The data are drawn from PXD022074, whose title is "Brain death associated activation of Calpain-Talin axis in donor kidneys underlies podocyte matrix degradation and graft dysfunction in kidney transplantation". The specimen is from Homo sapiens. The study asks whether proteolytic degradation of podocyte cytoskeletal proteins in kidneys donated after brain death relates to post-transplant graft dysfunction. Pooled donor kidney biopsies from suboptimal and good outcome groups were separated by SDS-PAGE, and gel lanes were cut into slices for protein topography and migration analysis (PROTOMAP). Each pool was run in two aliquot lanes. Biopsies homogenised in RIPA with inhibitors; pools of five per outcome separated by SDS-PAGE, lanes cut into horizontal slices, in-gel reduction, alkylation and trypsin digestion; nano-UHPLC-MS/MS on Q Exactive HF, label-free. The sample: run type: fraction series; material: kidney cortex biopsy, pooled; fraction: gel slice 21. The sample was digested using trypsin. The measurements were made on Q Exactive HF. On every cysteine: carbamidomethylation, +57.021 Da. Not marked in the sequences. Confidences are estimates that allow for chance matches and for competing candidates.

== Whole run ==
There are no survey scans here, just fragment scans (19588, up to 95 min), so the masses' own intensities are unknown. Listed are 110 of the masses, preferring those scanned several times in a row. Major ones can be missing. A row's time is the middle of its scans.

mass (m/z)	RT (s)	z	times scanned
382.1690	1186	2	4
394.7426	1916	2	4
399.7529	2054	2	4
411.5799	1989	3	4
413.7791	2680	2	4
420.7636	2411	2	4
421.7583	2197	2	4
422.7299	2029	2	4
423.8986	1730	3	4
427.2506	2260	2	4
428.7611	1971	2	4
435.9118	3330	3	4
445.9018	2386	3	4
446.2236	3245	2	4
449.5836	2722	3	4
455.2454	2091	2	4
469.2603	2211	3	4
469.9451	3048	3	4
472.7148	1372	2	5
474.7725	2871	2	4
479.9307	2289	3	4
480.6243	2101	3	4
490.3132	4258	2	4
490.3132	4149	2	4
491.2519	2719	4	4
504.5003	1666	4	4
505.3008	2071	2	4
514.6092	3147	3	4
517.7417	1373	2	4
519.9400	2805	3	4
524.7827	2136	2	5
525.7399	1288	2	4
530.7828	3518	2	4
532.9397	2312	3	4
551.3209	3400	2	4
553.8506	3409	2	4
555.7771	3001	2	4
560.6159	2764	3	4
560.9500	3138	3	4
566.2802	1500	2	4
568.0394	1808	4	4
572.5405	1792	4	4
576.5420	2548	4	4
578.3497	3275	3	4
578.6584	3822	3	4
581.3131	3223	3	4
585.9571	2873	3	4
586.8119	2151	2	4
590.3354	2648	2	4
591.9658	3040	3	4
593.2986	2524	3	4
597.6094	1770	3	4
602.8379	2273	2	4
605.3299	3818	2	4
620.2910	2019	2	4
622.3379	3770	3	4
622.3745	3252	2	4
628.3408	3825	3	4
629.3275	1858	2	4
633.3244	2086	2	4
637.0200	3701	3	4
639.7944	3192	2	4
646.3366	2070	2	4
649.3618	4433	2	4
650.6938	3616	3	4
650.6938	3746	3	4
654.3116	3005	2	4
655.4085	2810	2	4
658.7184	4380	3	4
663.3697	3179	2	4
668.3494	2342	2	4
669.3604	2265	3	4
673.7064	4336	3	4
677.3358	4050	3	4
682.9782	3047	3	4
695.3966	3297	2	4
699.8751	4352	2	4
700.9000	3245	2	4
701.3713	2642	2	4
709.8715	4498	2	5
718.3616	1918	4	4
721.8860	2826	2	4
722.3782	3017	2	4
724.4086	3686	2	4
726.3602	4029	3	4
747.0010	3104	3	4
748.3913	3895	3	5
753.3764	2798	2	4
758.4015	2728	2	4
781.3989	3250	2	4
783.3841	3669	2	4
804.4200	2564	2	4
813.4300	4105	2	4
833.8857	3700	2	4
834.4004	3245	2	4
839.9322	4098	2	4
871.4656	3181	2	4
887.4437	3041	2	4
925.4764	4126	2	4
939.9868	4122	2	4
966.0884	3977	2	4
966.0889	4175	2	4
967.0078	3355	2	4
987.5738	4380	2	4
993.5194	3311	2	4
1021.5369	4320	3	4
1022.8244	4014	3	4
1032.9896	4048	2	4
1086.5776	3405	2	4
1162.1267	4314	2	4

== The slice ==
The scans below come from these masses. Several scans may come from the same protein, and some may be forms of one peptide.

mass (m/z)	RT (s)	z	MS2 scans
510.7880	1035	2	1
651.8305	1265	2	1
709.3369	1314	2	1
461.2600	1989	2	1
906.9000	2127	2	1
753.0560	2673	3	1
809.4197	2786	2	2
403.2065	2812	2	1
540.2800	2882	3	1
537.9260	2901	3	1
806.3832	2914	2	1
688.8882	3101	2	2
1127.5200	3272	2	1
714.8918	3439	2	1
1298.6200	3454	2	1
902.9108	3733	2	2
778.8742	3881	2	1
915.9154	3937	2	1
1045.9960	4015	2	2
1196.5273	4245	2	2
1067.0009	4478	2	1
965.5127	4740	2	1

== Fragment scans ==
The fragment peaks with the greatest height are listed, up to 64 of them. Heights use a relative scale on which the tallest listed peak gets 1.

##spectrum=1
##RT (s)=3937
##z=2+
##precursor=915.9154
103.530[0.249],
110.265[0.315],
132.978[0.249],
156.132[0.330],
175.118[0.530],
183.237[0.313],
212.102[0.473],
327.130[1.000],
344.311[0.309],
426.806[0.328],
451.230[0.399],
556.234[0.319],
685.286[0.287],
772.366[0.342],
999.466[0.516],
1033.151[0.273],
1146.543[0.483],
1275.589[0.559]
What each peak is:
m/z 175.118: y1 +R
m/z 451.230: y3 +FE
m/z 772.366: y6 +SAY
m/z 1146.543: y9 +FNL
m/z 1275.589: y10 +E
m/z 212.102: b2 +(+26)-AN
m/z 327.130: b3 +D
m/z 556.234: b5 +TQ
m/z 685.286: b6 +E
Possible identities:
  (+26)-ANDTQEFNLSAYFER - 85%

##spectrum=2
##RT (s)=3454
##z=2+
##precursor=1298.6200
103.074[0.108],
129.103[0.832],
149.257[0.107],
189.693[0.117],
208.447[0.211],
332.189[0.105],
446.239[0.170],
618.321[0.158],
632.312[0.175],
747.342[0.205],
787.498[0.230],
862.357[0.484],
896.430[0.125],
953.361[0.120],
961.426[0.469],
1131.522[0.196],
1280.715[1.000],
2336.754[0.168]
What each peak is:
m/z 332.189: y3 +NAK
m/z 446.239: y4 +N
m/z 632.312: y6 +DA
m/z 862.357: y8 +DD
m/z 961.426: y9 +V
m/z 1131.522: y11 +AV
m/z 618.321: b5
m/z 896.430: b7 +YD
m/z 129.103: y1-H2O
Possible identities:
  DVKQFYDQALQQAVVDDDANNAK as its M+1 isotope - 80%

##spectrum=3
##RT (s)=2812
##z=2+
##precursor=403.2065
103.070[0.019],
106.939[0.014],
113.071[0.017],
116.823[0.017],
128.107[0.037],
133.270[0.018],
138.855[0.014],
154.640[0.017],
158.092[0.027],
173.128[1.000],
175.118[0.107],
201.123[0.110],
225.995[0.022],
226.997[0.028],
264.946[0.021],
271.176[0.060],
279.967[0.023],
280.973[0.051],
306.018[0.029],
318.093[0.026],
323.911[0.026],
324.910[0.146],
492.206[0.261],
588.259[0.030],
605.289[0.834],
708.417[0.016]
What each peak is:
m/z 175.118: y1 +R
m/z 492.206: y4 +DDS
m/z 605.289: y5 +I
m/z 201.123: b2 +TV
m/z 158.092: y1-NH3
m/z 588.259: y5-NH3
m/z 173.128: a2
m/z 318.093: internal DDS
Possible identities:
  TVIDDSR - 40%
  TVLDDSR - 40%
The sequence fits with Ile and with Leu.

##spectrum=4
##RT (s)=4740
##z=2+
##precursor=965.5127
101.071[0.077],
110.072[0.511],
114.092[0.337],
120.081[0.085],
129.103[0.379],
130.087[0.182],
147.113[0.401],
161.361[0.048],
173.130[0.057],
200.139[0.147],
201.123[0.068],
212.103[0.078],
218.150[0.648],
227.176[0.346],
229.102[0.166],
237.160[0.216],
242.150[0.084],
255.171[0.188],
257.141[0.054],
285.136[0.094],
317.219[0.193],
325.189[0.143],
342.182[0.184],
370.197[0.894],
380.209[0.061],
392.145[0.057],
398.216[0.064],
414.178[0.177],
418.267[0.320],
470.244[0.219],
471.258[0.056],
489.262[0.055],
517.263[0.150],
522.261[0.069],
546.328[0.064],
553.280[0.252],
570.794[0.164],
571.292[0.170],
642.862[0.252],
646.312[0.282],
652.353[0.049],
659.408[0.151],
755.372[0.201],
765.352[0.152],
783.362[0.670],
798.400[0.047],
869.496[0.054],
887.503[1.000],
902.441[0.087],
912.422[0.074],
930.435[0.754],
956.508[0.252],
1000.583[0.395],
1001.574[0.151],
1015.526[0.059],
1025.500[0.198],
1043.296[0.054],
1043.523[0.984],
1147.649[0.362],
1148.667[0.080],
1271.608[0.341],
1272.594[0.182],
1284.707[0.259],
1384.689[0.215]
What each peak is:
m/z 147.113: y1 +K
m/z 218.150: y2 +A
m/z 317.219: y3 +V
m/z 418.267: y4 +T
m/z 546.328: y5 +Q
m/z 659.408: y6 +L
m/z 887.503: y8 +PM
m/z 1000.583: y9 +L
m/z 1147.649: y10 +F
m/z 1284.707: y11 +H
m/z 642.862: y11++
m/z 255.171: b2 +(ac)-VL
m/z 370.197: b3 +D
m/z 517.263: b4 +F
m/z 646.312: b5 +E
m/z 783.362: b6 +H
m/z 930.435: b7 +F
m/z 1043.523: b8 +L
m/z 522.261: b8++
m/z 570.794: b9++ +P
m/z 1271.608: b10 +M
m/z 1384.689: b11 +L
m/z 129.103: y1-H2O
m/z 130.087: y1-NH3
m/z 200.139: y2-H2O
m/z 201.123: y2-NH3
m/z 869.496: y8-H2O
m/z 237.160: b2-H2O
m/z 765.352: b6-H2O
m/z 912.422: b7-H2O
m/z 1025.500: b8-H2O
m/z 798.400: b13-H2O++
m/z 114.092: a1
m/z 227.176: a2
m/z 755.372: a6
m/z 902.441: a7
m/z 1015.526: a8
m/z 956.508: prec-H2O++
m/z 229.102: internal PM
m/z 242.150: internal LQ
m/z 257.141: internal HF-CO
m/z 285.136: internal HF
m/z 342.182: internal LPM
m/z 392.145: internal DFE
m/z 398.216: internal HFL
m/z 414.178: internal FEH
m/z 470.244: internal PMLQ
m/z 571.292: internal PMLQT
m/z 101.071: Imm-Q
m/z 110.072: Imm-H
m/z 120.081: Imm-F
Possible identities:
  (ac)-VLDFEHFLPMLQTVAK - 90%

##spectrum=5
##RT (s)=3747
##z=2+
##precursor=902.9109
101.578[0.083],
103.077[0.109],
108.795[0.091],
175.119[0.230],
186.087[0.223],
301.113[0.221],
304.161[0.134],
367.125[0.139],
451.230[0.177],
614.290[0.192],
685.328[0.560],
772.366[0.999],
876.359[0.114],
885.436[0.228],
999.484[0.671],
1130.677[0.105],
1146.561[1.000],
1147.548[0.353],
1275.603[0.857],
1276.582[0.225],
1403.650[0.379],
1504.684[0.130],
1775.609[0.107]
Against scan 1, this peptide measures about 26.01 Da lighter. Recurring here: scan 1's y1, y3, y6, y9 and y10. Shifted by that mass: that scan's b2 to 186.087, b3 to 301.113.
What each peak is:
m/z 175.119: y1 +R
m/z 304.161: y2 +E
m/z 451.230: y3 +F
m/z 614.290: y4 +Y
m/z 685.328: y5 +A
m/z 772.366: y6 +S
m/z 885.436: y7 +L
m/z 999.484: y8 +N
m/z 1146.561: y9 +F
m/z 1275.603: y10 +E
m/z 1403.650: y11 +Q
m/z 1504.684: y12 +T
m/z 186.087: b2 +AN
m/z 301.113: b3 +D
Possible identities:
  ANDTQEFNLSAYFER - 99%

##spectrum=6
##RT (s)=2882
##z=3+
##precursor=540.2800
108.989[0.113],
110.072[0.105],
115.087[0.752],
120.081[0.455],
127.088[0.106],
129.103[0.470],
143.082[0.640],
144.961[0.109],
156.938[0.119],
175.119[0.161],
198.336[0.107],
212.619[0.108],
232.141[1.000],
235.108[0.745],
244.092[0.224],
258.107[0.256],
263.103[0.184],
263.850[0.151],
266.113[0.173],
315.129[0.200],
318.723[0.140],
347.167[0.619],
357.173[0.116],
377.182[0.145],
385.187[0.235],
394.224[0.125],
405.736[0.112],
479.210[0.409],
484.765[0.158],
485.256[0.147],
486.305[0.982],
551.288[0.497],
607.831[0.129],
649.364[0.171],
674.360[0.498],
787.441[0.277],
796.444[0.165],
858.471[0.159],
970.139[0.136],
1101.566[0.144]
What each peak is:
m/z 175.119: y1 +R
m/z 232.141: y2 +G
m/z 347.167: y3 +N(deam)
m/z 674.360: y6 +AQK
m/z 787.441: y7 +L
m/z 394.224: y7++
m/z 858.471: y8 +A
m/z 1101.566: y10 +DQ
m/z 551.288: y10++
m/z 607.831: y11++ +I
m/z 143.082: b2 +AA
m/z 258.107: b3 +D
m/z 485.256: y9-NH3++
m/z 115.087: a2
m/z 235.108: internal DF-CO
m/z 244.092: internal DQ
m/z 263.103: internal DF
m/z 315.129: internal DQA
m/z 120.081: Imm-F
Possible identities:
  AADFIDQALAQKN(deam)GR - 99%

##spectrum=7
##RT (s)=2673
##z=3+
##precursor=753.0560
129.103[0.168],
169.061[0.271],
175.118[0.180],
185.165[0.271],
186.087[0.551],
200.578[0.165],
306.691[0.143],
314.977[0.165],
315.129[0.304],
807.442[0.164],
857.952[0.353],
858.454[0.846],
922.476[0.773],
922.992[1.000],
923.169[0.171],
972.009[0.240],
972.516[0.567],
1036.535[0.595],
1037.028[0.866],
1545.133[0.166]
What each peak is:
m/z 175.118: y1 +R
m/z 807.442: y13++
m/z 857.952: y14++ +T
m/z 922.476: y15++ +E
m/z 972.009: y16++ +V
m/z 1036.535: y17++ +E
m/z 186.087: b2 +GQ
m/z 315.129: b3 +E
m/z 169.061: b2-NH3
m/z 1037.028: y17++ M+1
Possible identities:
  GQEVETSVTYYRLEEVAKR - 90%

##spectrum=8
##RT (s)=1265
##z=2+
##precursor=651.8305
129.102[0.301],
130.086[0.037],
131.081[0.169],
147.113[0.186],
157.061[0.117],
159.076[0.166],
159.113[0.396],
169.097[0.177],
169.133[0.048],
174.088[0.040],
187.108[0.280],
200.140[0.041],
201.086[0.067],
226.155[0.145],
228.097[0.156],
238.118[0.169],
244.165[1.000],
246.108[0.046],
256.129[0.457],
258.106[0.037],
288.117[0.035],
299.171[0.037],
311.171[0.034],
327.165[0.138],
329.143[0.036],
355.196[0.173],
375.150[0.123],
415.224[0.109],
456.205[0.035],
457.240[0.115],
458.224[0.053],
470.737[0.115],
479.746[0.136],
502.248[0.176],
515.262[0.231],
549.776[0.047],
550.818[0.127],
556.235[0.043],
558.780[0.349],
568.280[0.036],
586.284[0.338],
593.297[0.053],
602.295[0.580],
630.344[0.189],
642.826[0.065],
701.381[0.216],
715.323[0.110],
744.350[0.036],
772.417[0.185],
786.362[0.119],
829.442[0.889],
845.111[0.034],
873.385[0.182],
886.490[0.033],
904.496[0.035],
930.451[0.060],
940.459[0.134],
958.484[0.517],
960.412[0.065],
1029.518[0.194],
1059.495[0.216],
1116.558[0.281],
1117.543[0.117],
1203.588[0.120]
What each peak is:
m/z 147.113: y1 +K
m/z 244.165: y2 +P
m/z 502.248: y4 +EE
m/z 630.344: y5 +K
m/z 701.381: y6 +A
m/z 772.417: y7 +A
m/z 829.442: y8 +G
m/z 415.224: y8++
m/z 958.484: y9 +E
m/z 479.746: y9++
m/z 1029.518: y10 +A
m/z 515.262: y10++
m/z 1116.558: y11 +S
m/z 558.780: y11++
m/z 1203.588: y12 +S
m/z 602.295: y12++
m/z 187.108: b2 +VS
m/z 930.451: b10
m/z 1059.495: b11 +E
m/z 129.102: y1-H2O
m/z 130.086: y1-NH3
m/z 226.155: y2-H2O
m/z 355.196: y3-H2O
m/z 470.737: y9-H2O++
m/z 549.776: y11-H2O++
m/z 169.097: b2-H2O
m/z 256.129: b3-H2O
m/z 327.165: b4-H2O
m/z 456.205: b5-H2O
m/z 159.113: a2
m/z 642.826: prec-H2O++
m/z 131.081: internal SA-CO
m/z 159.076: internal SA
m/z 200.140: internal AK
m/z 201.086: internal AE
m/z 228.097: internal SSA-H2O
m/z 246.108: internal SSA
m/z 258.106: internal AEG
m/z 288.117: internal SAE
m/z 329.143: internal AEGA
m/z 375.150: internal SSAE
m/z 458.224: internal AKEE
Possible identities:
  VSSAEGAAKEEPK - 99%

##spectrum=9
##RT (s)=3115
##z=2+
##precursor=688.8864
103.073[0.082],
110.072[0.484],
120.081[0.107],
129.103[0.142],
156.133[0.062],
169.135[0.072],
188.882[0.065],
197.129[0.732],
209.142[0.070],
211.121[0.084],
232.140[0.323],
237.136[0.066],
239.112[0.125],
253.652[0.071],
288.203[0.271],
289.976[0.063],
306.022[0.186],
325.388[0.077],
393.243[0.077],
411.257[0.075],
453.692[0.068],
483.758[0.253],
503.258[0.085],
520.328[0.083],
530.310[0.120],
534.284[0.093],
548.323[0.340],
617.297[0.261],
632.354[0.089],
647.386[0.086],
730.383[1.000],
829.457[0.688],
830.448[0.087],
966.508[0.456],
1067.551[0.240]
What each peak is:
m/z 232.140: y2 +GR
m/z 503.258: y5 +AAE
m/z 617.297: y6 +N
m/z 730.383: y7 +L
m/z 829.457: y8 +V
m/z 966.508: y9 +H
m/z 483.758: y9++
m/z 1067.551: y10 +T
m/z 534.284: y10++
m/z 197.129: b2 +(+26)-LG
m/z 411.257: b4 +IT
m/z 548.323: b5 +H
m/z 647.386: b6 +V
m/z 393.243: b4-H2O
m/z 530.310: b5-H2O
m/z 169.135: a2
m/z 237.136: internal HV
m/z 239.112: internal TH
m/z 110.072: Imm-H
Possible identities:
  (+26)-LGITHVLNAAEGR - 80%

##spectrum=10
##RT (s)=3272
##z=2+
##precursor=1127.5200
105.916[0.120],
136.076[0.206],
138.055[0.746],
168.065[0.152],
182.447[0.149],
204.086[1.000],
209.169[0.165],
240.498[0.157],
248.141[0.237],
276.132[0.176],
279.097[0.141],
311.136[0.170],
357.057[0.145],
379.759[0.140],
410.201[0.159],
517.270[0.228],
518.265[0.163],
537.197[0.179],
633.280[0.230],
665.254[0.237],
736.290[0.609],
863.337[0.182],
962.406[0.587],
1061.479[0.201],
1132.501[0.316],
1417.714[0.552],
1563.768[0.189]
What each peak is:
m/z 518.265: y5
m/z 633.280: y6 +D
m/z 863.337: y8 +DD
m/z 962.406: y9 +V
m/z 1061.479: y10 +V
m/z 1132.501: y11 +A
m/z 276.132: b2 +QF
m/z 537.197: b4-NH3
m/z 665.254: b5-NH3
m/z 736.290: b6-NH3
m/z 248.141: a2
m/z 279.097: internal YD
m/z 311.136: internal FY
m/z 136.076: Imm-Y
Possible identities:
  QFYDQALQQAVVDDDAN(deam)NAK - 45%
  QFYDQALQQAVVDDDANN(deam)AK - 35%
These differ only in where the modification sits.

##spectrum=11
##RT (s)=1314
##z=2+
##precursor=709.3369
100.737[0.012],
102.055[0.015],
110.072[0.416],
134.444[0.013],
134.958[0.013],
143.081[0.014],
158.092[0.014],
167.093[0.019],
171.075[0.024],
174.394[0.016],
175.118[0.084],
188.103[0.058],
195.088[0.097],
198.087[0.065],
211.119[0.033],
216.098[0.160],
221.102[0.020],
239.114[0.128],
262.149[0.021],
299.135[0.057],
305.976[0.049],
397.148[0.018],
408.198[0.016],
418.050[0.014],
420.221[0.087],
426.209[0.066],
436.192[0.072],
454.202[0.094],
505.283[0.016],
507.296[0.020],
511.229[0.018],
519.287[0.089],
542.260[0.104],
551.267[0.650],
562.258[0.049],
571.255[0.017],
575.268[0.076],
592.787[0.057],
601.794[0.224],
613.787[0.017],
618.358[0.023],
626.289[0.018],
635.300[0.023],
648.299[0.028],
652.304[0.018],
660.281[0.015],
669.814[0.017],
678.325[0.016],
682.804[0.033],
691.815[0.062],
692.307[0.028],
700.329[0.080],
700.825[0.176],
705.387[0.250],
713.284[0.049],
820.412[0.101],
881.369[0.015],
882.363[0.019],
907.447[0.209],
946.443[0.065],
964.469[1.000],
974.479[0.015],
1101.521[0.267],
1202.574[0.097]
What each peak is:
m/z 175.118: y1 +R
m/z 262.149: y2 +S
m/z 420.221: y4 +SA
m/z 519.287: y5 +V
m/z 618.358: y6 +V
m/z 705.387: y7 +S
m/z 820.412: y8 +D
m/z 907.447: y9 +S
m/z 964.469: y10 +G
m/z 1101.521: y11 +H
m/z 551.267: y11++
m/z 1202.574: y12 +T
m/z 601.794: y12++
m/z 652.304: y13++ +T
m/z 216.098: b2 +NT
m/z 454.202: b4 +TH
m/z 511.229: b5 +G
m/z 713.284: b7 +SD
m/z 158.092: y1-NH3
m/z 946.443: y10-H2O
m/z 542.260: y11-H2O++
m/z 592.787: y12-H2O++
m/z 198.087: b2-H2O
m/z 299.135: b3-H2O
m/z 436.192: b4-H2O
m/z 881.369: b9-H2O
m/z 882.363: b9-NH3
m/z 188.103: a2
m/z 426.209: a4
m/z 700.329: prec-H2O++
m/z 700.825: prec-NH3++
m/z 167.093: internal HG-CO
m/z 195.088: internal HG
m/z 211.119: internal TH-CO
m/z 221.102: internal TH-H2O
m/z 239.114: internal TH
m/z 397.148: internal HGSD
m/z 110.072: Imm-H
Possible identities:
  NTTHGSDSVVSASR - 99%

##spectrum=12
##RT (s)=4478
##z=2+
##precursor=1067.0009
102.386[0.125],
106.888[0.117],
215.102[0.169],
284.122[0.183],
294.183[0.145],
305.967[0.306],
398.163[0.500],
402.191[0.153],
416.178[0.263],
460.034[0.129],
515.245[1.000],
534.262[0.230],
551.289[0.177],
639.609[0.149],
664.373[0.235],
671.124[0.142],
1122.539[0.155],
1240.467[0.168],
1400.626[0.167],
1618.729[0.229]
What each peak is:
m/z 294.183: y2 +FK
m/z 551.289: y4 +QE
m/z 664.373: y5 +I
m/z 1122.539: y9
m/z 1400.626: y11 +MF
m/z 1618.729: y13 +FA
m/z 215.102: b2 +(ac)-AT
m/z 416.178: b4 +SN
m/z 515.245: b5 +V
m/z 534.262: y4-NH3
m/z 284.122: b3-H2O
m/z 398.163: b4-H2O
Possible identities:
  (ac)-ATSNVFAMFDQSQIQEFK - 40%

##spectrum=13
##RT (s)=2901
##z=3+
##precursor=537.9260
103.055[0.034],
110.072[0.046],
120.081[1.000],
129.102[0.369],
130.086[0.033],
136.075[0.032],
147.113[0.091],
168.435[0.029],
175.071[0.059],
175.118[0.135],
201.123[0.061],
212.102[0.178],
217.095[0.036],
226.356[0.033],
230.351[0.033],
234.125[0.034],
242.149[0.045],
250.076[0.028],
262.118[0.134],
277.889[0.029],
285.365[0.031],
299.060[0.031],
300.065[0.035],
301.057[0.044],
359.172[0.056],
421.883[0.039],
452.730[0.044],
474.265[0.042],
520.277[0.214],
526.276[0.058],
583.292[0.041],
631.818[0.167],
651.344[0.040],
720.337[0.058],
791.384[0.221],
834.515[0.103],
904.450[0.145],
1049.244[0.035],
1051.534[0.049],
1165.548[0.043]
What each peak is:
m/z 175.118: y1 +R
m/z 720.337: y5
m/z 791.384: y6 +A
m/z 904.450: y7 +L
m/z 452.730: y7++
m/z 1051.534: y8 +F
m/z 526.276: y8++
m/z 583.292: y9++ +N
m/z 631.818: y10++ +P
m/z 175.071: a2
m/z 212.102: internal PN
m/z 234.125: internal NF-CO
m/z 262.118: internal NF
m/z 359.172: internal FPN
m/z 120.081: Imm-F
Possible identities:
  DSFPNFLACKQER - 99%

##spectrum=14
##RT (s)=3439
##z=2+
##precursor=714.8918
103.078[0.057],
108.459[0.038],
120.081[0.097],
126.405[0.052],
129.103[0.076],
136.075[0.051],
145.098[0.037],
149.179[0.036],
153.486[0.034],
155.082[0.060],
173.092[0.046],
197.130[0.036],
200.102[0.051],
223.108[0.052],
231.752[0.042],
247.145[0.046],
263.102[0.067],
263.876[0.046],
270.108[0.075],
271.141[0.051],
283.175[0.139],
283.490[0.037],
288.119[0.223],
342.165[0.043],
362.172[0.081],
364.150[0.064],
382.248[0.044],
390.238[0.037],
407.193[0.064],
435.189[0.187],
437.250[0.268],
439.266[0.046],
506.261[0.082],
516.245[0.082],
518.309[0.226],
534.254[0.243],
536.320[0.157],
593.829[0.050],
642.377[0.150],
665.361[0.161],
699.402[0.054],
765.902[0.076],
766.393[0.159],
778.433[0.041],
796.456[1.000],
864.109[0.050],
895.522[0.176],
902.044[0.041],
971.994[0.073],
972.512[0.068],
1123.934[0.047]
What each peak is:
m/z 642.377: y6
m/z 699.402: y7 +G
m/z 796.456: y8 +P
m/z 895.522: y9 +V
m/z 173.092: b2 +AT
m/z 288.119: b3 +D
m/z 435.189: b4 +F
m/z 534.254: b5 +V
m/z 439.266: y9-H2O++
m/z 155.082: b2-H2O
m/z 270.108: b3-H2O
m/z 516.245: b5-H2O
m/z 145.098: a2
m/z 407.193: a4
m/z 506.261: a5
m/z 197.130: internal VP
m/z 247.145: internal FV
m/z 263.102: internal DF
m/z 283.175: internal PGK
m/z 362.172: internal DFV
m/z 364.150: internal TDF
m/z 437.250: internal PGPGK
m/z 536.320: internal PGPGKV
m/z 120.081: Imm-F
Possible identities:
  ATDFVVPGPGKVEI - 99%

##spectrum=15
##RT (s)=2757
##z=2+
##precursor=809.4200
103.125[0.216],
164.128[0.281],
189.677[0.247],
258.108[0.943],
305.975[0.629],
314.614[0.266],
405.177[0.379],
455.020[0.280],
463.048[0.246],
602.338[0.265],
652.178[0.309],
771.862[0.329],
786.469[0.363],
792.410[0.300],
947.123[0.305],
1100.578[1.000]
What each peak is:
m/z 602.338: y5
m/z 786.469: y7 +LA
m/z 1100.578: y10 +DQA
m/z 258.108: b3 +AAD
m/z 405.177: b4 +F
Possible identities:
  AADFIDQALAQKNGR - 90%

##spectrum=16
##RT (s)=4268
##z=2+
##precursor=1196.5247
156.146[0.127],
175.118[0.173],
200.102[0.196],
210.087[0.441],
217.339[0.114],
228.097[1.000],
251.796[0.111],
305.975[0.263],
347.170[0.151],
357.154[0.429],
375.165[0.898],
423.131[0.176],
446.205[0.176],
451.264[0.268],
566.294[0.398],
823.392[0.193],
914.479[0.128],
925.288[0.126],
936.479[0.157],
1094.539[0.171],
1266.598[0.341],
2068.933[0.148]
What each peak is:
m/z 175.118: y1 +R
m/z 451.264: y3 +YL
m/z 566.294: y4 +D
m/z 823.392: y6 +QE
m/z 936.479: y7 +I
m/z 1094.539: y9 +GT
m/z 228.097: b2 +(ac)-NA
m/z 375.165: b3 +F
m/z 446.205: b4 +A
m/z 210.087: b2-H2O
m/z 357.154: b3-H2O
m/z 200.102: a2
m/z 347.170: a3
m/z 423.131: internal CFD
Possible identities:
  (ac)-NAFACFDEEATGTIQEDYLR - 40%

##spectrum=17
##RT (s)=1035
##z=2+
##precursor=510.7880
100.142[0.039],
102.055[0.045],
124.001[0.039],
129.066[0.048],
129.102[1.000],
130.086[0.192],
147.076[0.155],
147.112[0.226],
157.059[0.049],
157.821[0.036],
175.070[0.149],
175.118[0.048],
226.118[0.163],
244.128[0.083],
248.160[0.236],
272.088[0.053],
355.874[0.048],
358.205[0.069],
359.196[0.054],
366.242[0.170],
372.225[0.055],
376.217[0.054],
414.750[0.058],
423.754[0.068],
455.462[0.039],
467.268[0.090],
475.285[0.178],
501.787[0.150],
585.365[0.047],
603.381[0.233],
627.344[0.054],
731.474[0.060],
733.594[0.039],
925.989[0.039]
What each peak is:
m/z 147.112: y1 +K
m/z 248.160: y2 +T
m/z 376.217: y3 +Q
m/z 475.285: y4 +V
m/z 603.381: y5 +K
m/z 731.474: y6 +K
m/z 366.242: y6++
m/z 423.754: y7++ +D
m/z 467.268: y8++ +S
m/z 175.070: b2 +SS
m/z 129.102: y1-H2O
m/z 130.086: y1-NH3
m/z 358.205: y3-H2O
m/z 359.196: y3-NH3
m/z 585.365: y5-H2O
m/z 414.750: y7-H2O++
m/z 157.059: b2-H2O
m/z 272.088: b3-H2O
m/z 627.344: b6-H2O
m/z 147.076: a2
m/z 501.787: prec-H2O++
m/z 244.128: internal DK
m/z 372.225: internal DKK
Possible identities:
  SSDKKVQTK - 99%

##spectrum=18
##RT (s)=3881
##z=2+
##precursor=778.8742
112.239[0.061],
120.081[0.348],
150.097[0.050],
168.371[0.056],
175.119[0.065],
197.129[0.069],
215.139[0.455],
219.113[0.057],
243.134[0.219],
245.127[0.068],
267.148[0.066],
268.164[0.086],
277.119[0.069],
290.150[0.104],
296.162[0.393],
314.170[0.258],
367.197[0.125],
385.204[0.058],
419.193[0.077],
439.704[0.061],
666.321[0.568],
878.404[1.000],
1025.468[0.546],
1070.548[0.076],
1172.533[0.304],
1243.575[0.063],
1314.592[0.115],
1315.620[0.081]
What each peak is:
m/z 175.119: y1 +R
m/z 666.321: y5
m/z 878.404: y7 +PD
m/z 439.704: y7++
m/z 1025.468: y8 +F
m/z 1172.533: y9 +F
m/z 1243.575: y10 +A
m/z 243.134: b2 +EI
m/z 314.170: b3 +A
m/z 385.204: b4 +A
m/z 296.162: b3-H2O
m/z 367.197: b4-H2O
m/z 215.139: a2
m/z 219.113: internal AF
m/z 245.127: internal FP
m/z 290.150: internal AAF
m/z 120.081: Imm-F
Possible identities:
  EIAAFFPDFSEQR - 99%

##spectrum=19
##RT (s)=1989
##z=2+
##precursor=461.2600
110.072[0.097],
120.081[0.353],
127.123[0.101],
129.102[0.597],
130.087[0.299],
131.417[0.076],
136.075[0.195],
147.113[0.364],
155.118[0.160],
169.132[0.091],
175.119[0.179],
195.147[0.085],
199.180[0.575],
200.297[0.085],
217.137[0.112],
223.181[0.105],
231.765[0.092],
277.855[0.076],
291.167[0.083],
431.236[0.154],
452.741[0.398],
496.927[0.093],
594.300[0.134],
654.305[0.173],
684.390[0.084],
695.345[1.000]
What each peak is: no assignments
Possible identities: no confident match

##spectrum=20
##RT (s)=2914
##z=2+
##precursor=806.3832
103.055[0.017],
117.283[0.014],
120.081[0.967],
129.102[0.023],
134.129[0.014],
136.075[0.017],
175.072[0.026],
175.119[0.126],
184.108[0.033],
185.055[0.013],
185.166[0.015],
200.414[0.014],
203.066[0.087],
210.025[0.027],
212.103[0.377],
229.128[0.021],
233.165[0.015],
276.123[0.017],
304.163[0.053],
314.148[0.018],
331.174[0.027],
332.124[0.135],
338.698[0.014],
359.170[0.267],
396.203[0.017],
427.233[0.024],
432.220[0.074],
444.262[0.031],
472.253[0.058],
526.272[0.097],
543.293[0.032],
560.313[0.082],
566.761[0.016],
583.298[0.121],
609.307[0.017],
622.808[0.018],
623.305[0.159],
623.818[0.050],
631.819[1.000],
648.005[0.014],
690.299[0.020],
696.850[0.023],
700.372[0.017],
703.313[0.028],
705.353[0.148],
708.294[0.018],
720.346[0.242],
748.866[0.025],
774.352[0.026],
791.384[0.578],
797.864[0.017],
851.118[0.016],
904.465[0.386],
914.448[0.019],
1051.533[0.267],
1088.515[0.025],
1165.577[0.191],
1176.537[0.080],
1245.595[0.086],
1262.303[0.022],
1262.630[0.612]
Same neutral mass as scan 13, at another charge and at about the same time. Recurring here: that scan's y1, y5, y6, y7, y8, y8++, y9++ and y10++.
What each peak is:
m/z 175.119: y1 +R
m/z 304.163: y2 +E
m/z 432.220: y3 +Q
m/z 560.313: y4 +K
m/z 720.346: y5 +C
m/z 791.384: y6 +A
m/z 904.465: y7 +L
m/z 1051.533: y8 +F
m/z 526.272: y8++
m/z 1165.577: y9 +N
m/z 583.298: y9++
m/z 1262.630: y10 +P
m/z 631.819: y10++
m/z 705.353: y11++ +F
m/z 748.866: y12++ +S
m/z 203.066: b2 +DS
m/z 708.294: b6
m/z 543.293: y4-NH3
m/z 703.313: y5-NH3
m/z 774.352: y6-NH3
m/z 1245.595: y10-NH3
m/z 622.808: y10-H2O++
m/z 623.305: y10-NH3++
m/z 185.055: b2-H2O
m/z 332.124: b3-H2O
m/z 175.072: a2
m/z 797.864: prec-NH3++
m/z 184.108: internal PN-CO
m/z 212.103: internal PN
m/z 359.170: internal FPN
m/z 472.253: internal PNFL
m/z 120.081: Imm-F
Possible identities:
  DSFPNFLACKQER - 99%

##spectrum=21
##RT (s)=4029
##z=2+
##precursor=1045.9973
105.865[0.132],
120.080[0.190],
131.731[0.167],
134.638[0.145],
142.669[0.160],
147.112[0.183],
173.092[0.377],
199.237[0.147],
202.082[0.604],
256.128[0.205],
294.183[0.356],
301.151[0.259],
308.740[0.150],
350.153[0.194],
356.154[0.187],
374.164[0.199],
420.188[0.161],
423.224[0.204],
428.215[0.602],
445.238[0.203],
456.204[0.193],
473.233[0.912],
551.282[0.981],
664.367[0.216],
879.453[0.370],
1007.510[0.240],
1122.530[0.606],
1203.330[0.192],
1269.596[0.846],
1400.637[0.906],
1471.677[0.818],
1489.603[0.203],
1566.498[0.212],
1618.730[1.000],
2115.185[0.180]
What each peak is:
m/z 147.112: y1 +K
m/z 294.183: y2 +F
m/z 423.224: y3 +E
m/z 551.282: y4 +Q
m/z 664.367: y5 +I
m/z 879.453: y7 +SQ
m/z 1007.510: y8 +Q
m/z 1122.530: y9 +D
m/z 1269.596: y10 +F
m/z 1400.637: y11 +M
m/z 1471.677: y12 +A
m/z 1618.730: y13 +F
m/z 173.092: b2 +AT
m/z 374.164: b4 +SN
m/z 473.233: b5 +V
m/z 356.154: b4-H2O
m/z 456.204: b5-NH3
m/z 445.238: a5
m/z 202.082: internal SN
m/z 301.151: internal SNV
m/z 350.153: internal FAM
m/z 120.080: Imm-F
Possible identities:
  ATSNVFAMFDQSQIQEFK - 99%

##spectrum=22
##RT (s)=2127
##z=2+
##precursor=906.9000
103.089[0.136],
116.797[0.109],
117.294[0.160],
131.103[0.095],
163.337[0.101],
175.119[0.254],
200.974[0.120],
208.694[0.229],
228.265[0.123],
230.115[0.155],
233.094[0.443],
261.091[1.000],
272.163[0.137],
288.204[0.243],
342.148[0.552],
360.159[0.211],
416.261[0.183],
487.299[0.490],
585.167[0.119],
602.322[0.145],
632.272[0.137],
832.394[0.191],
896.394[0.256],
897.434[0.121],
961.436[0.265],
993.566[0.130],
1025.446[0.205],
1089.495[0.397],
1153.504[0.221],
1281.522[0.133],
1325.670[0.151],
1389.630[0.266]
What each peak is:
m/z 175.119: y1 +R
m/z 288.204: y2 +L
m/z 416.261: y3 +Q
m/z 487.299: y4 +A
m/z 602.322: y5 +D
m/z 896.394: y7 +M(ox)M(ox)
m/z 1025.446: y8 +E
m/z 1153.504: y9 +Q
m/z 261.091: b2 +EM
m/z 360.159: b3 +V
m/z 832.394: y7-CH4SO
m/z 961.436: y8-CH4SO
m/z 1089.495: y9-CH4SO
m/z 632.272: y10-H2O++
m/z 342.148: b3-H2O
m/z 233.094: a2
m/z 230.115: internal TQ
m/z 272.163: internal VAT
Possible identities:
  EMVATQQEM(ox)M(ox)DAQLR - 99%

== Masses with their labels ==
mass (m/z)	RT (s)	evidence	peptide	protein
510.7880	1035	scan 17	SSDKKVQTK	HMGN1
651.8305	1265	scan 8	VSSAEGAAKEEPK	HMGN1
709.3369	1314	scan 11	NTTHGSDSVVSASR	NME6
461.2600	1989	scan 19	unknown	-
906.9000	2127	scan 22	EMVATQQEM(ox)M(ox)DAQLR	NDUFB7
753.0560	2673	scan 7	GQEVETSVTYYRLEEVAKR	CYB5B
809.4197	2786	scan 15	AADFIDQALAQKNGR	DUSP3
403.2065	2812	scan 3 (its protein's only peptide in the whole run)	TVIDDSR (only a guess)	AIPL1 (or a close relative), if the peptide is right (rests on one peptide)
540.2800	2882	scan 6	AADFIDQALAQKN(deam)GR	DUSP3
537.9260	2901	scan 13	DSFPNFLACKQER	NDUFB7
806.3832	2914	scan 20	DSFPNFLACKQER	NDUFB7
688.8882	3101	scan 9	(+26)-LGITHVLNAAEGR (uncertain)	DUSP3, if the peptide is right
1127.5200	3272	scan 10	QFYDQALQQAVVDDDAN(deam)NAK (only a guess)	CD81, if the peptide is right
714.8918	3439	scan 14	ATDFVVPGPGKVEI	IDH1
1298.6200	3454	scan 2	DVKQFYDQALQQAVVDDDANNAK as its M+1 isotope (uncertain)	CD81, if the peptide is right
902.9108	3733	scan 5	ANDTQEFNLSAYFER	DUSP3
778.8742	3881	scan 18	EIAAFFPDFSEQR	NME6
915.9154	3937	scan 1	(+26)-ANDTQEFNLSAYFER	DUSP3
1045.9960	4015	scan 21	ATSNVFAMFDQSQIQEFK	MYL12A (or a close relative)
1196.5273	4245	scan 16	(ac)-NAFACFDEEATGTIQEDYLR (only a guess)	MYL12A (or a close relative), if the peptide is right
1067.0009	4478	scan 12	(ac)-ATSNVFAMFDQSQIQEFK (only a guess)	MYL12A (or a close relative), if the peptide is right
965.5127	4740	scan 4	(ac)-VLDFEHFLPMLQTVAK	MYL6

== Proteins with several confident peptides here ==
- Scans 1, 5, 6 and 15: 2 peptides of Dual specificity protein phosphatase 3 (DUSP3, P51452). These scans cover residues 90-119 of its 185 residues. Scan 9 may belong here too.
- Scans 8 and 17: 2 peptides of Non-histone chromosomal protein HMG-14 (HMGN1, P05114). These scans cover residues 6-18 and 45-53 of its 100 residues.
- Scans 11 and 18: 2 peptides of Nucleoside diphosphate kinase 6 (NME6, O75414). These scans cover residues 126-152 of its 186 residues.
- Scans 13, 20 and 22: 2 peptides of NADH dehydrogenase [ubiquinone] 1 beta subcomplex subunit 7 (NDUFB7, P17568). These scans cover residues 38-52 and 72-84 of its 137 residues.